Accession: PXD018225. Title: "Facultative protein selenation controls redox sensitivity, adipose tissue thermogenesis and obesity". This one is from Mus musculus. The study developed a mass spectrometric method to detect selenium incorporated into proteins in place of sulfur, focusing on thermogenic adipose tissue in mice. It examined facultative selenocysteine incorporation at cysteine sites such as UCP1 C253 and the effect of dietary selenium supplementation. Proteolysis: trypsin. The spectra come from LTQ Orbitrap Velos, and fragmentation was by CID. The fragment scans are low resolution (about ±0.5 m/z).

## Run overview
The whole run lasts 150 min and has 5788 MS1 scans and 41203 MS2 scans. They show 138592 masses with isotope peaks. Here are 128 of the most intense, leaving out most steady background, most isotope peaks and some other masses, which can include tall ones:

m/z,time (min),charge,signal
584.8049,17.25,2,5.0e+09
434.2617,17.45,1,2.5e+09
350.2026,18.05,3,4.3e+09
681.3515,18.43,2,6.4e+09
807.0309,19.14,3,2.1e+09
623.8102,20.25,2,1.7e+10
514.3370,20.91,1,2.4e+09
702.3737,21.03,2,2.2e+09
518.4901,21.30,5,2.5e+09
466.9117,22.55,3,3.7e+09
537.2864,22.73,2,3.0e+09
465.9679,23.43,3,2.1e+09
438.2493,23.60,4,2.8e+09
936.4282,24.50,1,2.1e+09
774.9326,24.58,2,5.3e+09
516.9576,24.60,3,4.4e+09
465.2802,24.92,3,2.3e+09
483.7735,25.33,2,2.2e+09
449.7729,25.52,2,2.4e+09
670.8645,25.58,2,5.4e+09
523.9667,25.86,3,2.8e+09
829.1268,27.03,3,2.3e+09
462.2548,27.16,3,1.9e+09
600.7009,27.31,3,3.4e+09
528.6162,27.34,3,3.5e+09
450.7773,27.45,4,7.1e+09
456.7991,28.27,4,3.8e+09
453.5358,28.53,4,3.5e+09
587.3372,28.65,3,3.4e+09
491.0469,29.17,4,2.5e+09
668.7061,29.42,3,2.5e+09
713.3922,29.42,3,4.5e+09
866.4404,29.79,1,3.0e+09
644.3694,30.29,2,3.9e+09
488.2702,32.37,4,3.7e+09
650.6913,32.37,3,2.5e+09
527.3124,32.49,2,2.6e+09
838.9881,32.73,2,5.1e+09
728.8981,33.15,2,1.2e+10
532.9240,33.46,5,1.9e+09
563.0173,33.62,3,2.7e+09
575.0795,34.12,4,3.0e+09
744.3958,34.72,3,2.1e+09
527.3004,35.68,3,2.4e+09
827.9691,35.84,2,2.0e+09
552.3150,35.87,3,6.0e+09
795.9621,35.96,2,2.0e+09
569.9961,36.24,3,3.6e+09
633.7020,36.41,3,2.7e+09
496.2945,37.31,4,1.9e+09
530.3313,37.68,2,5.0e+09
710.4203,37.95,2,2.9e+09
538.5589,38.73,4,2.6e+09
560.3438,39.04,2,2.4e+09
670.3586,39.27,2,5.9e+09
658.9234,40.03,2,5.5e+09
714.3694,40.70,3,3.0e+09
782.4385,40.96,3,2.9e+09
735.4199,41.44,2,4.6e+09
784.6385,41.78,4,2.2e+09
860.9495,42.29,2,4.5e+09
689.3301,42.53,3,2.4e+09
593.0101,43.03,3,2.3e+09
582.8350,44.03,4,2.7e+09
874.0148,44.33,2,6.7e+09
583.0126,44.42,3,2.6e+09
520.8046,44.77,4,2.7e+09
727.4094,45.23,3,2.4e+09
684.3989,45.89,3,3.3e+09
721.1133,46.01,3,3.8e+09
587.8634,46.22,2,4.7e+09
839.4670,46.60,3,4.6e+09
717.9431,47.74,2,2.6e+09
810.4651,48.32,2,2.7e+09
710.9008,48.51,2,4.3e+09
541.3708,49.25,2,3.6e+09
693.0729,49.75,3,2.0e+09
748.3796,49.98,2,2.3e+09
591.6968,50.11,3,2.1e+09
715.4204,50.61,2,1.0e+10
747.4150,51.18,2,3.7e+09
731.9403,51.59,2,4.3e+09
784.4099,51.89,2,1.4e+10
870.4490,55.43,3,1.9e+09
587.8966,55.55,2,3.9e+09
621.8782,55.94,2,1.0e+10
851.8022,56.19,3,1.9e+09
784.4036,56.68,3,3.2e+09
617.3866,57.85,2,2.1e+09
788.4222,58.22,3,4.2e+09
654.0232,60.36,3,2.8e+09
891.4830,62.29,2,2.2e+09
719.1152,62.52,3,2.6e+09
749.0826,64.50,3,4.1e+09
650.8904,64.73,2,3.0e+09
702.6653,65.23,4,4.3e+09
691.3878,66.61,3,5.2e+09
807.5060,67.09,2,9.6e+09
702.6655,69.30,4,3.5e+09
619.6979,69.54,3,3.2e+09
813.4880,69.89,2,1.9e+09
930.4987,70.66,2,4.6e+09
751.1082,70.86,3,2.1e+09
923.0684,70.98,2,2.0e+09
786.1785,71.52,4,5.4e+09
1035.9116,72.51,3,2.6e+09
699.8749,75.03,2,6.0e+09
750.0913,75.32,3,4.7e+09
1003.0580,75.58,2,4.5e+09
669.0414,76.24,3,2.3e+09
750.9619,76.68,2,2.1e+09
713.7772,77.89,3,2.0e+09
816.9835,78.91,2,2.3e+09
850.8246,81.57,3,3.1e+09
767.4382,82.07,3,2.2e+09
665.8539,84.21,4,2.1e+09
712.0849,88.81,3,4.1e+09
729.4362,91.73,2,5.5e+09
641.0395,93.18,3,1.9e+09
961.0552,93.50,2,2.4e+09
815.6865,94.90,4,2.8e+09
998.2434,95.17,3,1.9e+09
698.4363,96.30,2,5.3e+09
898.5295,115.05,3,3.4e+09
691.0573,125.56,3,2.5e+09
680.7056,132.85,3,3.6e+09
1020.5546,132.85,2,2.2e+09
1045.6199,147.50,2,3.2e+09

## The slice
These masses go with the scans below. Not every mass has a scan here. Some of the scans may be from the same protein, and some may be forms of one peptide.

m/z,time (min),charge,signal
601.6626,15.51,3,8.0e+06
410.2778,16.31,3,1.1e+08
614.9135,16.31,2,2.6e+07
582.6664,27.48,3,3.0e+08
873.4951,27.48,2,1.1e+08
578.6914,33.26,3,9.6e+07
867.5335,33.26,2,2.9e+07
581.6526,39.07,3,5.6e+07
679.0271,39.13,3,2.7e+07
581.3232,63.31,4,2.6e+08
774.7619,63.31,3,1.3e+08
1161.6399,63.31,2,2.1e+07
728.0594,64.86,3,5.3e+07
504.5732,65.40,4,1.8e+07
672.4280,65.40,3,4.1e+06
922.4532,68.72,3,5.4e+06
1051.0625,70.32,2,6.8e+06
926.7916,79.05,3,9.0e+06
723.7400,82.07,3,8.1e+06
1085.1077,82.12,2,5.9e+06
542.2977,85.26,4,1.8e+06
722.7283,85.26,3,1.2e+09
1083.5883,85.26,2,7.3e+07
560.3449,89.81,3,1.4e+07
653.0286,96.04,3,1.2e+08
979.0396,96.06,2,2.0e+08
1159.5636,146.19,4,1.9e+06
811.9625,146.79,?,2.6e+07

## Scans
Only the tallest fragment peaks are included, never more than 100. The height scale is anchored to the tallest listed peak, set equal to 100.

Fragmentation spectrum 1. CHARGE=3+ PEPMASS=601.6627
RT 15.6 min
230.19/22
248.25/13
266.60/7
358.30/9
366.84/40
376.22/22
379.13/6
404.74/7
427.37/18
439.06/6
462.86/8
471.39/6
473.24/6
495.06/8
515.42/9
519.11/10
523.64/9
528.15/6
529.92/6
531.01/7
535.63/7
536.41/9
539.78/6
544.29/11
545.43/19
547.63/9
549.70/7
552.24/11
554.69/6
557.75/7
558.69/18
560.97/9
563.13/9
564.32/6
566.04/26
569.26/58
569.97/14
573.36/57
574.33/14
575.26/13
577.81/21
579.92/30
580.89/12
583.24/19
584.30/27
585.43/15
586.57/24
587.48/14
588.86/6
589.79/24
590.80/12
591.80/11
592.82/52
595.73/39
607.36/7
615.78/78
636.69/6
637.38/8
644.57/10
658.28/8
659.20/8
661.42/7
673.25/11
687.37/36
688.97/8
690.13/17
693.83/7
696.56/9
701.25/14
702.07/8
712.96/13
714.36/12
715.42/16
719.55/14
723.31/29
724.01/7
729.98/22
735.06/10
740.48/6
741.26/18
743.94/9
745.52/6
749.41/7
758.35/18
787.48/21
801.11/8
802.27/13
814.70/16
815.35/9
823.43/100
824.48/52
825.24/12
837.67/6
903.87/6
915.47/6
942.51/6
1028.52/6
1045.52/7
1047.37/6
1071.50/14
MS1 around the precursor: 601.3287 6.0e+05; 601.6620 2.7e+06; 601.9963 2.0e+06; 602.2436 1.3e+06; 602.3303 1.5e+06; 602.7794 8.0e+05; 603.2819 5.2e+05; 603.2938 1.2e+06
Candidate: (+229.16)-DIDNPSAEAERK(+229.16)
Estimated probability: 99%
From: Perilipin-1 (Plin1, Q8CGN5)
Marked peaks: y1 (376.22); y3 (661.42); y4²⁺ (366.84); y9²⁺ (615.78); y11²⁺ (729.98); b3 (573.36); b4 (687.37); b7 (942.51); b8 (1071.50); b8²⁺ (536.41); y1-H2O (358.30); y4-NH3 (715.42); b11²⁺ or y4-H2O (714.36); prec-H2O³⁺ (595.73); b3 13C (574.33)

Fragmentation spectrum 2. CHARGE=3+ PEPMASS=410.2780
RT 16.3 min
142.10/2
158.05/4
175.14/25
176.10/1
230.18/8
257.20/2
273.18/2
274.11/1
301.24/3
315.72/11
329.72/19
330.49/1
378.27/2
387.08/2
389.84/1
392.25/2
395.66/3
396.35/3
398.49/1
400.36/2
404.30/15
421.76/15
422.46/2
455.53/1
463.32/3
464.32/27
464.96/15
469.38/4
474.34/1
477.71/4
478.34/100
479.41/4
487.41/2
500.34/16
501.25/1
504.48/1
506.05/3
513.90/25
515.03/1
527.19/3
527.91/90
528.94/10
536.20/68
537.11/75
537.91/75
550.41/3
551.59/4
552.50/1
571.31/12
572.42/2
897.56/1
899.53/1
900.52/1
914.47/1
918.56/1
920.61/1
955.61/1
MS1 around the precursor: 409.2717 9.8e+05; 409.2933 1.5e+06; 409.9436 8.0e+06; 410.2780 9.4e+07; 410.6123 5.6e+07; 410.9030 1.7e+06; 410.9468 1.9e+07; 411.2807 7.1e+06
Candidate: (+229.16)-AK(+229.16)PSLVR
Estimated probability: 99%
From: Perilipin-1 (Plin1, Q8CGN5)
Marked peaks: y1 (175.14); y5 (571.31); y6²⁺ (464.96); b1 (301.24); b2²⁺ (329.72); b4²⁺ (421.76); b5²⁺ (478.34); b6²⁺ (527.91); y1-NH3 (158.05); y2-NH3 (257.20); b5-H2O²⁺ (469.38); prec-H2O³⁺ (404.30); y5 13C (572.42)

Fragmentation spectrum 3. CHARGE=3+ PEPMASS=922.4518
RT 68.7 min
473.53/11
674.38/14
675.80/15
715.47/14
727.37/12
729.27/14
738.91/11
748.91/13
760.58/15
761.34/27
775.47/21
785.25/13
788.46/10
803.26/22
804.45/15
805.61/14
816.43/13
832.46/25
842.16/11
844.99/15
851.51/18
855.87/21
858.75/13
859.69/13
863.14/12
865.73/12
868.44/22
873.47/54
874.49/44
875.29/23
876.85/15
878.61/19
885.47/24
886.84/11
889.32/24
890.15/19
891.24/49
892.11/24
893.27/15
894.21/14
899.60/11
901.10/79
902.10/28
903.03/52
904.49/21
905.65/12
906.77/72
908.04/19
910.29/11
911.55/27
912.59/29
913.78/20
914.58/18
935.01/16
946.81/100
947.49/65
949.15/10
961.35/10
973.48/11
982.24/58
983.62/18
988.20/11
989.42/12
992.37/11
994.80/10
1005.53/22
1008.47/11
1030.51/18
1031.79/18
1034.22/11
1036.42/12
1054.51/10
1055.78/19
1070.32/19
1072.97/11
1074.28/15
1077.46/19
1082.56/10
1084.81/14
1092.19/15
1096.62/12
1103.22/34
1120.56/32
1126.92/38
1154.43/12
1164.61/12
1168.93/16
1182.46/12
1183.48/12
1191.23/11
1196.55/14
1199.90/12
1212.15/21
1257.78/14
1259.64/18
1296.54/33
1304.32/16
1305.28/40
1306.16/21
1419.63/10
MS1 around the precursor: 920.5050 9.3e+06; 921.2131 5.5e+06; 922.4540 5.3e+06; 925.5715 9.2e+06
Candidate: (+229.16)-LSLMEPESEFRDIDNPSAEAER as its M+1 isotope
Estimated probability: 30%
Next best: (+229.16)-LSLMEPESEFRDIDN(+0.98)PSAEAER (25%)
From: Perilipin-1 (Plin1, Q8CGN5), if the peptide is right
Marked peaks for the leading candidate: y8 (873.47); y13²⁺ (760.58); y15²⁺ (868.44); b4 (674.38); b12²⁺ (832.46); b14²⁺ (946.81)

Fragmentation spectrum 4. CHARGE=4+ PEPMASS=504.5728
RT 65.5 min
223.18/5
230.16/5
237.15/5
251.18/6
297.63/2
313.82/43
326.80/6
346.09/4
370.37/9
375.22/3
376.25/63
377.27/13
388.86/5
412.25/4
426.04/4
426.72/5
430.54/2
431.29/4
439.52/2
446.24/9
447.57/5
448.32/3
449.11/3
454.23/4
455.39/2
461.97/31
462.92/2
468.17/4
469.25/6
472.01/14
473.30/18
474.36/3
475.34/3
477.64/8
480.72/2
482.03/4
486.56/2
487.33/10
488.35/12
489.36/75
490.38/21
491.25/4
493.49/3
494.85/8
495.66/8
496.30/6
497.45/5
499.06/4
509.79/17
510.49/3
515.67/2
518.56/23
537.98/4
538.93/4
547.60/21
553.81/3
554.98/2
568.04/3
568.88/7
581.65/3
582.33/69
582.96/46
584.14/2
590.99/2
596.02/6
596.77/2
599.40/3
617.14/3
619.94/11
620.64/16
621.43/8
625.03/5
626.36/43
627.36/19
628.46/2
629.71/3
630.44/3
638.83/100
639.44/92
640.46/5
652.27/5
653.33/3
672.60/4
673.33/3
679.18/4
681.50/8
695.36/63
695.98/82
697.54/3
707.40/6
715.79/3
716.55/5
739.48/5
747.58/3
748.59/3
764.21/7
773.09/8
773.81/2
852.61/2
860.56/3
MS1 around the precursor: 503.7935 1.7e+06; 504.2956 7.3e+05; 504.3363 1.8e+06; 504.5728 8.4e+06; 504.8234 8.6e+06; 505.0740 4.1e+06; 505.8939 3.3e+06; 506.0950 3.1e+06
Candidate: (+229.16)-K(+229.16)DYAVQIHILK(+229.16)
Estimated probability: 85%
From: Netrin-1 (Ntn1, O09118)
Marked peaks: y1 (376.25); y2 (489.36); y4 (739.48); y4²⁺ (370.37); y5 (852.61); b5²⁺ (518.56); b6²⁺ (582.33); b7²⁺ (638.83); b8³⁺ (472.01); b10³⁺ (547.60); y1 13C (377.27); y2 13C (490.38)

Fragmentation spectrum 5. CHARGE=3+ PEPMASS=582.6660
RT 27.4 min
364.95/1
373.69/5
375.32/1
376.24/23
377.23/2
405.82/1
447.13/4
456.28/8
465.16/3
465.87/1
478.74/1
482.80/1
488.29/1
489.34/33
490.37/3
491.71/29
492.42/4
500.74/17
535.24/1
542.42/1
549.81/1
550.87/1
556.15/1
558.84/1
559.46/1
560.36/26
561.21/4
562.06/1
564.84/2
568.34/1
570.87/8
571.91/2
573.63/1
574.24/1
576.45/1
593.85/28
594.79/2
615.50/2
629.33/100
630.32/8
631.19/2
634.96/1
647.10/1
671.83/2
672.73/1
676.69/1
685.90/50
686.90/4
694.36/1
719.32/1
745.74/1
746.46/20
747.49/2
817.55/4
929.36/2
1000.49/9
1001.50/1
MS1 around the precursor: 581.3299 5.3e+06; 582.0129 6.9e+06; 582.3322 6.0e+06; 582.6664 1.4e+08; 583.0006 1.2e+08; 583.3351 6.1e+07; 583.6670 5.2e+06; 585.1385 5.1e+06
Candidate: (+229.16)-HTMQTTAWALK(+229.16)
Estimated probability: 99%
From: Perilipin-1 (Plin1, Q8CGN5)
Marked peaks: y1 (376.24); y2 (489.34); y3 (560.36); y4 (746.46); y4²⁺ (373.69); y5 (817.55); b6²⁺ (465.16); b7 (1000.49); b7²⁺ (500.74); b8²⁺ (593.85); b9²⁺ (629.33); b10²⁺ (685.90); b6-H2O²⁺ (456.28); b7-H2O²⁺ (491.71); y1 13C (377.23); y2 13C (490.37); y3 13C (561.21); y4 13C (747.49); b7 13C (1001.50)

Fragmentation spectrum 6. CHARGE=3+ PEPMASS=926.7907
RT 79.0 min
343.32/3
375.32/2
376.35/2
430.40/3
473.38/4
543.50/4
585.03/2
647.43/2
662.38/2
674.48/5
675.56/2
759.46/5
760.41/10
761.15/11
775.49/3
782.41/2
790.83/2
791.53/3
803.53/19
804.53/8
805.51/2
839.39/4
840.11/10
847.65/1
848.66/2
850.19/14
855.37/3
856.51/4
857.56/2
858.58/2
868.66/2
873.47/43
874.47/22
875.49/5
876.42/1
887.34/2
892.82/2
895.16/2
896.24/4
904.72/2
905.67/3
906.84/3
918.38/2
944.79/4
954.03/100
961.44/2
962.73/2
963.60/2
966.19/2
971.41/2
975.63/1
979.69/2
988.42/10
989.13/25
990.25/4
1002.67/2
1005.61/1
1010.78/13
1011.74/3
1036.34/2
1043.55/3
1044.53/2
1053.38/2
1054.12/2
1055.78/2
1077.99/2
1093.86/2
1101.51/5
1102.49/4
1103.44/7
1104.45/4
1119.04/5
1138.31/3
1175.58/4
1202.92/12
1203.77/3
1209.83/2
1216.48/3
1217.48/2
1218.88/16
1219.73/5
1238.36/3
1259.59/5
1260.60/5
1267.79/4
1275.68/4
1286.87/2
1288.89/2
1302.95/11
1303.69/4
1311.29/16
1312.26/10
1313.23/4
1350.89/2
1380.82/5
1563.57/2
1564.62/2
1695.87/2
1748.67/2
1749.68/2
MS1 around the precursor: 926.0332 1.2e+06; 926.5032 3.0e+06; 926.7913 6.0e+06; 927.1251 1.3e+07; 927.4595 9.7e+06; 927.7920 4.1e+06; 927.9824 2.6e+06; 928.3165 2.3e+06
Candidate: (+229.16)-LSLMEPESE(+14.02)FRDIDNPSAEAER
Estimated probability: 45%
Next best: (+229.16)-LSLMEPE(+14.02)SEFRDIDNPSAEAER (40%)
From: Perilipin-1 (Plin1, Q8CGN5)
Marked peaks for the leading candidate: y3 (375.32); y7 (759.46); y8 (873.47); y10 (1101.51); y11 (1216.48); y13²⁺ (760.41); y21²⁺ (1218.88); b1 (343.32); b2 (430.40); b3 (543.50); b4 (674.48); b5 (803.53); b9 (1259.59); b12²⁺ (839.39); b13²⁺ (896.24); b15²⁺ (1010.78); b18²⁺ (1138.31); b19²⁺ (1202.92); b20²⁺ (1238.36); b21²⁺ (1302.95); y8-H2O (855.37); y8-NH3 (856.51); a5 (775.49); y9 or y17²⁺ (988.42); b4 13C (675.56); b5 13C (804.53); y8-NH3 13C (857.56); y8 13C (874.47); y10 13C (1102.49); y11 13C (1217.48); b9 13C (1260.60)

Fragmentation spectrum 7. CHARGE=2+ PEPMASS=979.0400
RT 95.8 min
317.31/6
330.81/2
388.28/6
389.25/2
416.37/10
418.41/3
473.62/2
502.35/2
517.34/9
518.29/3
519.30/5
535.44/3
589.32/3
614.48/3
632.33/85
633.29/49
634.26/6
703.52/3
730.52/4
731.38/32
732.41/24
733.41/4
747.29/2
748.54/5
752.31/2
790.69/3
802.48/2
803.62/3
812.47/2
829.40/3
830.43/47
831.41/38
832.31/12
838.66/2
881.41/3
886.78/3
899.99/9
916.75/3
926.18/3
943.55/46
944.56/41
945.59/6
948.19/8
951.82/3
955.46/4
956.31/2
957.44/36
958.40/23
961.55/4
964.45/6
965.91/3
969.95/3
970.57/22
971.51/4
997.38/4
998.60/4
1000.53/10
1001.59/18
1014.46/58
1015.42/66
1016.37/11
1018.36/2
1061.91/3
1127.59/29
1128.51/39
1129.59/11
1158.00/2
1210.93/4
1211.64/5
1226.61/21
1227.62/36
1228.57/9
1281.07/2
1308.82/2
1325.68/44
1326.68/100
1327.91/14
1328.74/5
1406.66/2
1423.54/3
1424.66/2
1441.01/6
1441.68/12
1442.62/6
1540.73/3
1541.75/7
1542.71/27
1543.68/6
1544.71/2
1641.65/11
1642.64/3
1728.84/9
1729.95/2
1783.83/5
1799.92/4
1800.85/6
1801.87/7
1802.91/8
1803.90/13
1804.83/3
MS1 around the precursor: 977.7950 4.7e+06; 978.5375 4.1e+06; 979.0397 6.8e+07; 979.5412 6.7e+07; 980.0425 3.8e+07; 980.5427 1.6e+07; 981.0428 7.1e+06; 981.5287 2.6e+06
Candidate: (+229.16)-SVTDVVIGPLC(+125.05)TSVGR
Estimated probability: 99%
From: Caveolin-2 (Cav2, Q9WVC3)
Marked peaks: y5 (519.30); y6 (747.29); y8 (957.44); y9 (1014.46); y10 (1127.59); y11 (1226.61); y12 (1325.68); y14 (1541.75); b1 (317.31); b2 (416.37); b3 (517.34); b4 (632.33); b5 (731.38); b6 (830.43); b7 (943.55); b8 (1000.53); y9-NH3 (997.38); b6-H2O (812.47); a2 (388.28); a6 (802.48); prec-H2O²⁺ (969.95); b3 13C (518.29); y8 13C (958.40)

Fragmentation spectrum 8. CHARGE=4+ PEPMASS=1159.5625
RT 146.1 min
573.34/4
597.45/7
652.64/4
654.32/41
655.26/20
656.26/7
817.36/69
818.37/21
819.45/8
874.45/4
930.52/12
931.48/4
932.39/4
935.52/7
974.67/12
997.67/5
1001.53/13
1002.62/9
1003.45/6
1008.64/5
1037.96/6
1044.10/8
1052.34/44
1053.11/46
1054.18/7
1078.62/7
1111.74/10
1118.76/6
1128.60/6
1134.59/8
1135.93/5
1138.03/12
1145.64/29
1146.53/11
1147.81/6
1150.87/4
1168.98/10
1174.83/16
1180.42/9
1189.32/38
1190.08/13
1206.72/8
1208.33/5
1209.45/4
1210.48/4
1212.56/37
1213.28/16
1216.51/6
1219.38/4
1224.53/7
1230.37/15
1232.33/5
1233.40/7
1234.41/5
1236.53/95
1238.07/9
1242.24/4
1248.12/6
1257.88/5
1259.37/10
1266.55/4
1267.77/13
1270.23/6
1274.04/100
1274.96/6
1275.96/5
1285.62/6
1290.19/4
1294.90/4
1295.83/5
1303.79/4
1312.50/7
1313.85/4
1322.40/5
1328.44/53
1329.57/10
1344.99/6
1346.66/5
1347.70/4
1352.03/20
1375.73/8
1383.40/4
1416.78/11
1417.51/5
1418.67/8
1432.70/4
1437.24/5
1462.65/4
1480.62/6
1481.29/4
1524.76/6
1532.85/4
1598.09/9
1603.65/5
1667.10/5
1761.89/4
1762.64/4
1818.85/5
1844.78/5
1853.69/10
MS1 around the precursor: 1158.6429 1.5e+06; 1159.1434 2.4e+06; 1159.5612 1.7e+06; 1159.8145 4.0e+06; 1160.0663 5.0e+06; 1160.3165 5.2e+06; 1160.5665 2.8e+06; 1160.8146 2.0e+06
Candidate: (+229.16)-MSDSADK(+229.16)PIDNDAEGVWSPDIEQSFQEALAIYPPC(+125.05)GR
Estimated probability: 98%
From: Transcriptional enhancer factor TEF-1 (Tead1, P30051)
Marked peaks: y5 (654.32); y6 (817.36); y7 (930.52); y8 (1001.53); b13 (1818.85); b14²⁺ (974.67); b16²⁺ (1052.34); b17²⁺ (1145.64); b18²⁺ (1189.32); b19²⁺ (1238.07); b21²⁺ (1352.03); b30²⁺ (1853.69); a9 (1375.73); y5 13C (655.26); y7 13C (931.48); y8 13C (1002.62)

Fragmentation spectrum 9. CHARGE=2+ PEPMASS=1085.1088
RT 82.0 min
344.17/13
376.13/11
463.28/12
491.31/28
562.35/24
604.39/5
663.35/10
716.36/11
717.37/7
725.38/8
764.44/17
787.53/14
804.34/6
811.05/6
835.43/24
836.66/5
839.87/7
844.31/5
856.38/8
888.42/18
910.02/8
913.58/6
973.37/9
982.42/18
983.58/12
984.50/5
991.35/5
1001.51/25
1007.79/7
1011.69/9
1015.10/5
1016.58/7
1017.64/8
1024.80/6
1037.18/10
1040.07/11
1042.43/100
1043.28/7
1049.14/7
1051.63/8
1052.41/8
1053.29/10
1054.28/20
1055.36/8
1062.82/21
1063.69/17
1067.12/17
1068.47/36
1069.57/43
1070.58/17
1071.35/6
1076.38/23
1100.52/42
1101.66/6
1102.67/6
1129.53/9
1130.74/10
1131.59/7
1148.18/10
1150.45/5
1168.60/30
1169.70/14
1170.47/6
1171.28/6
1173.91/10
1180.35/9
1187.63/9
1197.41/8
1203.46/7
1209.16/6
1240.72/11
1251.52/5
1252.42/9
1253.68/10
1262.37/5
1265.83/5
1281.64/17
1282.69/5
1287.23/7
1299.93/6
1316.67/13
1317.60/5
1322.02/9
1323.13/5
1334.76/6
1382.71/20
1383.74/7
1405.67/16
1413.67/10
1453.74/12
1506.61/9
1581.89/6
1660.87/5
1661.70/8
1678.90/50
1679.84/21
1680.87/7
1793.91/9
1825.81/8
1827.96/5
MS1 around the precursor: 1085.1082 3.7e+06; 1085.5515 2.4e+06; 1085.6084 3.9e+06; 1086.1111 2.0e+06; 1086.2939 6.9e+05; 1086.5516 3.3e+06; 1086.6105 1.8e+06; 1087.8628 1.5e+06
Candidate: (+229.16)-NFPQATLVSFATTGEK(+229.16)
Estimated probability: 99%
From: ER membrane protein complex subunit 1 (Emc1, Q8C7X2)
Marked peaks: y1 (376.13); y3 (562.35); y4 (663.35); y5 (764.44); y6 (835.43); y7 (982.42); y8 (1069.57); y9 (1168.60); y10 (1281.64); y11 (1382.71); y12 (1453.74); y13 (1581.89); y14 (1678.90); y14²⁺ (839.87); y15 (1825.81); y15²⁺ (913.58); b1 (344.17); b2 (491.31); b4 (716.36); b5 (787.53); b6 (888.42); b7 (1001.51); b8 (1100.52); b9 (1187.63); b10 (1334.76); b11 (1405.67); b15 (1793.91); y8-H2O (1051.63); y14-H2O (1660.87); b10-H2O (1316.67); a2 (463.28); prec-H2O²⁺ (1076.38); y8 13C (1070.58); b8 13C (1101.66); y9 13C (1169.70); y10 13C (1282.69); y11 13C (1383.74); y14 13C (1679.84)

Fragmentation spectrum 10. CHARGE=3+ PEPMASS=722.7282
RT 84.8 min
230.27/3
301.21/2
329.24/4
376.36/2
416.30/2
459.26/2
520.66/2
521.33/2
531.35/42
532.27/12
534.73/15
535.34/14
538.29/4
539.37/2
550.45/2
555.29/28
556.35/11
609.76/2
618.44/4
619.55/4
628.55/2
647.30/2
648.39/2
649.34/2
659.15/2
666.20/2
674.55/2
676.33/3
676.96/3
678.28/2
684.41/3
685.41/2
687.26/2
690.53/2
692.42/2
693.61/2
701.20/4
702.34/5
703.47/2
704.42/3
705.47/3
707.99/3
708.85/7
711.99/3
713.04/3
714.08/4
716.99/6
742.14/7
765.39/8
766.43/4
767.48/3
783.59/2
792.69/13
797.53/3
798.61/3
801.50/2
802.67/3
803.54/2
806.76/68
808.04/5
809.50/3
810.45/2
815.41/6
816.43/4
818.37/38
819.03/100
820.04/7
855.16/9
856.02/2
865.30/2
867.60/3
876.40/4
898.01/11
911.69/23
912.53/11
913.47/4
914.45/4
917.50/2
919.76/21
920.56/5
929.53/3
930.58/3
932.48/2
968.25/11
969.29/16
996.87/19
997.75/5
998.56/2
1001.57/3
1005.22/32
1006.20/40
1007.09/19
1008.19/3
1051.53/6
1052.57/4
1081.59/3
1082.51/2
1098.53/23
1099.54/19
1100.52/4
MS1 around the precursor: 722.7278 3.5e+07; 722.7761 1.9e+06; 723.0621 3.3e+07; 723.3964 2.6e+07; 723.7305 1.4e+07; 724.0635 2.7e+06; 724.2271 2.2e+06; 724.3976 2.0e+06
Candidate: (+229.16)-VSDSFFRPSVMEPILGR
Estimated probability: 99%
From: Perilipin-1 (Plin1, Q8CGN5)
Marked peaks: y5 (555.29); y6 (684.41); y7 (815.41); y9 (1001.57); y10 (1098.53); y14²⁺ (818.37); y16²⁺ (919.76); b1 (329.24); b2 (416.30); b3 (531.35); b5 (765.39); b7²⁺ (534.73); b12²⁺ (806.76); b13²⁺ (855.16); b14²⁺ (911.69); b15²⁺ (968.25); b16²⁺ (996.87); a1 (301.21); b3 13C (532.27); y5 13C (556.35); b5 13C (766.43); y7 13C (816.43); y10 13C (1099.54)

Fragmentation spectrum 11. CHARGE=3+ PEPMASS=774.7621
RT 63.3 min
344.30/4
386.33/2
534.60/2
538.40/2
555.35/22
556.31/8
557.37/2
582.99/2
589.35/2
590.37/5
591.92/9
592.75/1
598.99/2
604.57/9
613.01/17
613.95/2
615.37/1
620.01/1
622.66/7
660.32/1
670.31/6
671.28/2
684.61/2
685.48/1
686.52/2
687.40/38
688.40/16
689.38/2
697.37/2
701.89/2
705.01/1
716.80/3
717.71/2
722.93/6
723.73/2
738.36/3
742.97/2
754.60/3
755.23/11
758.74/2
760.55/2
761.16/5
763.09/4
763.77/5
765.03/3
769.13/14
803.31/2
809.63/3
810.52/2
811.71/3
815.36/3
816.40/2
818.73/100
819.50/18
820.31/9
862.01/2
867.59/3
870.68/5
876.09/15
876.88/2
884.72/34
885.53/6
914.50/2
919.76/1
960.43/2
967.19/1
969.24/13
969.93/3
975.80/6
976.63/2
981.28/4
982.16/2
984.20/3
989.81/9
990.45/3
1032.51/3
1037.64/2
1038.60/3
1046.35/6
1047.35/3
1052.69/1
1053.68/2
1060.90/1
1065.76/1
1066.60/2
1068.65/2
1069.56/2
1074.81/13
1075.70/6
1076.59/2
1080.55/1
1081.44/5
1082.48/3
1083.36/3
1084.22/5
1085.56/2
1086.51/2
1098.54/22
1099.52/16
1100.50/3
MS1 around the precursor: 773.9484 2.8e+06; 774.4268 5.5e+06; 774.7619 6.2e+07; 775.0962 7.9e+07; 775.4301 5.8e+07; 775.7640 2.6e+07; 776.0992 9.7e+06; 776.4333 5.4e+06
Compared with scan 10, this peptide measures about 156.10 Da heavier. The peaks in common include that scan's y5, y7, y10 and y14²⁺. Moved by the same mass, divided by the ion's charge: scan 10's b3 to 687.40 (b4 here), b7²⁺ to 613.01 (b8²⁺ here), b12²⁺ to 884.72 (b13²⁺ here), b14²⁺ to 989.81 (b15²⁺ here), b16²⁺ to 1074.81 (b17²⁺ here).
Candidate: (+229.16)-RVSDSFFRPSVMEPILGR
Estimated probability: 99%
From: Perilipin-1 (Plin1, Q8CGN5)
Marked peaks: y5 (555.35); y7 (815.36); y10 (1098.54); y14²⁺ (818.73); y17²⁺ (969.24); b1 (386.33); b4 (687.40); b8²⁺ (613.01); b11²⁺ (754.60); b13²⁺ (884.72); b15²⁺ (989.81); b17²⁺ (1074.81); prec-H2O³⁺ (769.13); y5 13C (556.31); b4 13C (688.40); y7 13C (816.40); y10 13C (1099.52)

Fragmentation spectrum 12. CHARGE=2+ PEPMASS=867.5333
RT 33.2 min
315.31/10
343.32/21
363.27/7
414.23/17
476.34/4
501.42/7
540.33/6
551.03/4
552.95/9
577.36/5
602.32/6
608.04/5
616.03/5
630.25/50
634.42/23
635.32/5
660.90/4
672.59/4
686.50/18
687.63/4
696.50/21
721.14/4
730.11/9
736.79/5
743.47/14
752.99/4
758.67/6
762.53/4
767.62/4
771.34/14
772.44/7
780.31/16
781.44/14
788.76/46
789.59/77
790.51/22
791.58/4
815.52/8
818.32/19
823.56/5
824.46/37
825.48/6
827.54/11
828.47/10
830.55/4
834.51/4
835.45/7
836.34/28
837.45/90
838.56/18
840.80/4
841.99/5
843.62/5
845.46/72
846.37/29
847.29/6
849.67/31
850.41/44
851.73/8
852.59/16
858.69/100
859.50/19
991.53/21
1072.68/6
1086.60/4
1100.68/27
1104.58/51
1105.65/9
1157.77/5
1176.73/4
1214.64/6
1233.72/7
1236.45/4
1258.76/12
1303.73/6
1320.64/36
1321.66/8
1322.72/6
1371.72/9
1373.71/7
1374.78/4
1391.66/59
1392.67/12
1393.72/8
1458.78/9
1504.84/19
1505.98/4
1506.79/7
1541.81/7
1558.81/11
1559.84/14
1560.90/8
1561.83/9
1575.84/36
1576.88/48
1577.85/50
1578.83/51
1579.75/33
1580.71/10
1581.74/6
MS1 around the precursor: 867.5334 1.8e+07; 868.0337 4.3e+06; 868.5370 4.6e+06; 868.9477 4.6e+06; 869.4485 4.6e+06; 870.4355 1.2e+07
Candidate: (+229.16)-IASELK(+229.16)GTISTR
Estimated probability: 99%
From: Perilipin-1 (Plin1, Q8CGN5)
Marked peaks: y3 (363.27); y4 (476.34); y5 (577.36); y6 (634.42); y7 (991.53); y8 (1104.58); y8²⁺ (552.95); y9 (1233.72); y10 (1320.64); y10²⁺ (660.90); y11 (1391.66); y11²⁺ (696.50); b1 (343.32); b2 (414.23); b3 (501.42); b4 (630.25); b5 (743.47); b6 (1100.68); b7 (1157.77); b8 (1258.76); b9 (1371.72); b9²⁺ (686.50); b10 (1458.78); b10²⁺ (730.11); b11 (1559.84); y8-H2O (1086.60); y10-NH3 (1303.73); y11-H2O (1373.71); b11-H2O (1541.81); a1 (315.31); a4 (602.32); a6 (1072.68); prec-H2O²⁺ (858.69); y6 13C (635.32); y8 13C (1105.65); y10 13C (1321.66); y11 13C (1392.67); b11 13C (1560.90)

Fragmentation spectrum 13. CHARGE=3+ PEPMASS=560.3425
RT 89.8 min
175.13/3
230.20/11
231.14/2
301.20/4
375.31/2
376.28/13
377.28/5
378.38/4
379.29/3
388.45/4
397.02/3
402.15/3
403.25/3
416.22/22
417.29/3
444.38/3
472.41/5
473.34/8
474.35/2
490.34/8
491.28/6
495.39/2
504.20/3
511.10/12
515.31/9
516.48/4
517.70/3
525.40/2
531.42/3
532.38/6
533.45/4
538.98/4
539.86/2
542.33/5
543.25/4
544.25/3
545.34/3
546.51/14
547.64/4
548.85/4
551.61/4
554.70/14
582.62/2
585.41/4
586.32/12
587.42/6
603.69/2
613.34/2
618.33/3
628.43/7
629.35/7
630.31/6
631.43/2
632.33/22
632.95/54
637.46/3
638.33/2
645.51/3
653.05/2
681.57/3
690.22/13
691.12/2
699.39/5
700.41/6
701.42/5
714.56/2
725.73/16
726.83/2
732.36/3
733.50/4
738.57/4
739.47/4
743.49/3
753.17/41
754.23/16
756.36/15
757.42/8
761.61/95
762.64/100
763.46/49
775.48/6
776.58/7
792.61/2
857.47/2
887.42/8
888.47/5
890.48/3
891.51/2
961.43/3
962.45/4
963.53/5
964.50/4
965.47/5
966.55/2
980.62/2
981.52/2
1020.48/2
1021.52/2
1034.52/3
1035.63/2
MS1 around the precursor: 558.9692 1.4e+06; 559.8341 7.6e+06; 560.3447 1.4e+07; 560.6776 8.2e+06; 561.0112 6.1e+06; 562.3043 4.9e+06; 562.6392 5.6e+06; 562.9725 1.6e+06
Candidate: (+229.16)-ADGLLGMFLK(+229.16)R
Estimated probability: 99%
From: a variant or close relative of ER membrane protein complex subunit 1 (Emc1, Q8C7X2)
Marked peaks: y1 (175.13); y2 (532.38); y3 (645.51); y4 (792.61); y6 (980.62); y9²⁺ (632.33); y10²⁺ (690.22); b1 (301.20); b2 (416.22); b3 (473.34); b4 (586.32); b5 (699.39); b6 (756.36); b7 (887.42); b8 (1034.52); b10²⁺ (753.17); y2-NH3 (515.31); y3-NH3 (628.43); prec-H2O³⁺ (554.70); b2 13C (417.29); b3 13C (474.35); y2-NH3 13C (516.48); b4 13C (587.42); b6 13C (757.42); b7 13C (888.47); b8 13C (1035.63)

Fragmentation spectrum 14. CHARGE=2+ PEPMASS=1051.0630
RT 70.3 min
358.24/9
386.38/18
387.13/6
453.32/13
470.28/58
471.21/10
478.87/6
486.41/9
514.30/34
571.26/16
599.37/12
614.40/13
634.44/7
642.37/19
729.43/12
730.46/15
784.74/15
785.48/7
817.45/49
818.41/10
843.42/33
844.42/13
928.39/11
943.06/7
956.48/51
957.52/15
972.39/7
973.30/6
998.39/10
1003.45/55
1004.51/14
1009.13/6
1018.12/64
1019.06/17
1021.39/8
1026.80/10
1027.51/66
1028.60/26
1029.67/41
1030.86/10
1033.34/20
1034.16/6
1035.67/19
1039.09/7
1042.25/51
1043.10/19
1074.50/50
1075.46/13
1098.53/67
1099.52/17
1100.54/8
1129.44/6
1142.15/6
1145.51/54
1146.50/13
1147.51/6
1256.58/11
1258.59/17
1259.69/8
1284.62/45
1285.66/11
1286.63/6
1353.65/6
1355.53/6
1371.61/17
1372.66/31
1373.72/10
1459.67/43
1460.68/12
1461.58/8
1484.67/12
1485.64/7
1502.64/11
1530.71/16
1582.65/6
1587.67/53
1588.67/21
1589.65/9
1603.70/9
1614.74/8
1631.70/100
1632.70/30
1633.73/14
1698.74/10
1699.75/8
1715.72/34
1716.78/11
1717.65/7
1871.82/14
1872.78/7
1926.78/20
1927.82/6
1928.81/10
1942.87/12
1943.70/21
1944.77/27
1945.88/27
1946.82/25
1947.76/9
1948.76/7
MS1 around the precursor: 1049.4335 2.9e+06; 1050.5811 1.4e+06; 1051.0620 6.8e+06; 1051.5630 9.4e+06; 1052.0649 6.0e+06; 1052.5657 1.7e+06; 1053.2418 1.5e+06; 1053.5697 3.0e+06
Candidate: (+229.16)-GVQGASNLAAWSMEPVVR
Estimated probability: 99%
From: Perilipin-1 (Plin1, Q8CGN5)
Marked peaks: y4 (470.28); y5 (599.37); y7 (817.45); y8 (1003.45); y9 (1074.50); y10 (1145.51); y11 (1258.59); y12 (1372.66); y13 (1459.67); y14 (1530.71); y15 (1587.67); y16 (1715.72); b3 (514.30); b4 (571.26); b5 (642.37); b6 (729.43); b7 (843.42); b8 (956.48); b9 (1027.51); b10 (1098.53); b11 (1284.62); b12 (1371.61); b13 (1502.64); b14 (1631.70); y4-NH3 (453.32); y12-NH3 (1355.53); y15-H2O²⁺ (785.48); y16-NH3 (1698.74); b12-H2O (1353.65); b13-H2O (1484.67); b14-NH3 (1614.74); a2 (358.24); a3 (486.41); a5 (614.40); a8 (928.39); a14 (1603.70); y6 or y13²⁺ (730.46); prec-H2O²⁺ (1042.25); y4 13C (471.21); y7 13C (818.41); b7 13C (844.42); b8 13C (957.52); y8 13C (1004.51); b9 13C (1028.60); y9 13C (1075.46); b10 13C (1099.52); y10 13C (1146.50); y11 13C (1259.69); b11 13C (1285.66); y12 13C (1373.72); y13 13C (1460.68); y15 13C (1588.67); b14 13C (1632.70); y16-NH3 13C (1699.75); y16 13C (1716.78)

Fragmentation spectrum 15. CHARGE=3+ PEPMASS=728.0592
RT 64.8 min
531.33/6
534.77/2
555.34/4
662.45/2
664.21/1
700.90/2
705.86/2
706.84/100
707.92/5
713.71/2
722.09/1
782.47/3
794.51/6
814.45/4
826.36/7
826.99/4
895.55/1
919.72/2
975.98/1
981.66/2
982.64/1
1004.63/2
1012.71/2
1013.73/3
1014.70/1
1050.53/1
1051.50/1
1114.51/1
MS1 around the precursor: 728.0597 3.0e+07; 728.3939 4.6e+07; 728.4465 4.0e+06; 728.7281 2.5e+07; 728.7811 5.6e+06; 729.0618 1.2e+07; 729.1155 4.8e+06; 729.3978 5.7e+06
Against scan 10, the neutral mass is about 15.99 Da heavier. Shared peaks include scan 10's b3, b7²⁺ and y5. Shifted by that mass, divided by the ion's charge: that scan's b14²⁺ to 919.72, y14²⁺ to 826.36.
Candidate: (+229.16)-VSDSFFRPSVM(+15.99)EPILGR
Estimated probability: 90%
From: Perilipin-1 (Plin1, Q8CGN5)
Marked peaks: y5 (555.34); y14²⁺ (826.36); b3 (531.33); b7²⁺ (534.77); b14²⁺ (919.72)

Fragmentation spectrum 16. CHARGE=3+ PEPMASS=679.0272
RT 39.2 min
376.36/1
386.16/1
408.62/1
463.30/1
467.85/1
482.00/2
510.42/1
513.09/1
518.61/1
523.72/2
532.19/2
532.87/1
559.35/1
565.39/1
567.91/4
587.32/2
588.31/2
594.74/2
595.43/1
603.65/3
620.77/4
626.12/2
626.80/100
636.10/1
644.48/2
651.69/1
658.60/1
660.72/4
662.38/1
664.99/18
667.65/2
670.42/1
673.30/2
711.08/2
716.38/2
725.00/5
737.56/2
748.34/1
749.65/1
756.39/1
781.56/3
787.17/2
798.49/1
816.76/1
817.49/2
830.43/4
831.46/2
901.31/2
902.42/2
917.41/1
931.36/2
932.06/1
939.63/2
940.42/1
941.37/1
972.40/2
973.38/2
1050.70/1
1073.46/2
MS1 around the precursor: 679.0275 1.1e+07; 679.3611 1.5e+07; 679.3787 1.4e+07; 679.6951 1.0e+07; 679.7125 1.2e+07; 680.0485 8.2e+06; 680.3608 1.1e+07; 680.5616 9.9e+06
Candidate: (+229.16)-RLSTQFTAANELAC(+125.05)R
Estimated probability: 99%
From: Perilipin-1 (Plin1, Q8CGN5)
Marked peaks: y4 (587.32); y6 (830.43); y7 (901.31); y8 (972.40); b8²⁺ (567.91); b9²⁺ (603.65); b11²⁺ (725.00); b12²⁺ (781.56); prec-H2O³⁺ (673.30); y6 13C (831.46)

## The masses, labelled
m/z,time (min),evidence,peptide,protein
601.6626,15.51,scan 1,(+229.16)-DIDNPSAEAERK(+229.16),Plin1
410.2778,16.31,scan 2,(+229.16)-AK(+229.16)PSLVR,Plin1
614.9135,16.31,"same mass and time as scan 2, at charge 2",(+229.16)-AK(+229.16)PSLVR,Plin1
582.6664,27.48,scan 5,(+229.16)-HTMQTTAWALK(+229.16),Plin1
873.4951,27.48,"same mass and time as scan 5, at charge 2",(+229.16)-HTMQTTAWALK(+229.16),Plin1
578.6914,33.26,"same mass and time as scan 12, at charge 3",(+229.16)-IASELK(+229.16)GTISTR,Plin1
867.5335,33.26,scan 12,(+229.16)-IASELK(+229.16)GTISTR,Plin1
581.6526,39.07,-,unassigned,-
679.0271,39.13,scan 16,(+229.16)-RLSTQFTAANELAC(+125.05)R,Plin1
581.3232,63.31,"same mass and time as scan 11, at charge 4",(+229.16)-RVSDSFFRPSVMEPILGR,Plin1
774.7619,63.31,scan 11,(+229.16)-RVSDSFFRPSVMEPILGR,Plin1
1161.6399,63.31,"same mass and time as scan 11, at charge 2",(+229.16)-RVSDSFFRPSVMEPILGR,Plin1
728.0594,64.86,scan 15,(+229.16)-VSDSFFRPSVM(+15.99)EPILGR,Plin1
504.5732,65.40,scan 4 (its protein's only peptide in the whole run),(+229.16)-K(+229.16)DYAVQIHILK(+229.16),Ntn1 (rests on one peptide)
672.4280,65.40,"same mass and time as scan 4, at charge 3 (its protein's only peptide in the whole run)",(+229.16)-K(+229.16)DYAVQIHILK(+229.16),Ntn1 (rests on one peptide)
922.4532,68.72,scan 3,(+229.16)-LSLMEPESEFRDIDNPSAEAER as its M+1 isotope (only a guess),"Plin1, if the peptide is right"
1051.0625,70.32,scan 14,(+229.16)-GVQGASNLAAWSMEPVVR,Plin1
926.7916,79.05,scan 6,(+229.16)-LSLMEPESE(+14.02)FRDIDNPSAEAER (site uncertain),Plin1
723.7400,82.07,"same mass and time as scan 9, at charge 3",(+229.16)-NFPQATLVSFATTGEK(+229.16),Emc1
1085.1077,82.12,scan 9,(+229.16)-NFPQATLVSFATTGEK(+229.16),Emc1
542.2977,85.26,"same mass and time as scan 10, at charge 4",(+229.16)-VSDSFFRPSVMEPILGR,Plin1
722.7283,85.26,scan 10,(+229.16)-VSDSFFRPSVMEPILGR,Plin1
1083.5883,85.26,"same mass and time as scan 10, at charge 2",(+229.16)-VSDSFFRPSVMEPILGR,Plin1
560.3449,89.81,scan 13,(+229.16)-ADGLLGMFLK(+229.16)R,a variant or close relative of Emc1
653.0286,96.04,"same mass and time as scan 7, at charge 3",(+229.16)-SVTDVVIGPLC(+125.05)TSVGR,Cav2
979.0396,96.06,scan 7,(+229.16)-SVTDVVIGPLC(+125.05)TSVGR,Cav2
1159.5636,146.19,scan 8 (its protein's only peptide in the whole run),(+229.16)-MSDSADK(+229.16)PIDNDAEGVWSPDIEQSFQEALAIYPPC(+125.05)GR,Tead1 (rests on one peptide)
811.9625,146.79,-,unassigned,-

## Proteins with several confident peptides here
- Scans 1, 2, 5, 6, 10, 11, 12, 14, 15 and 16: 9 peptides of Perilipin-1 (Plin1, Q8CGN5). These scans cover residues 61-93, 112-123, 213-219, 231-241, 409-431 and 490-507 of its 517 residues. Scan 3 may belong here too.
- Scans 9 and 13: 2 peptides of ER membrane protein complex subunit 1 (Emc1, Q8C7X2) or of its close relatives.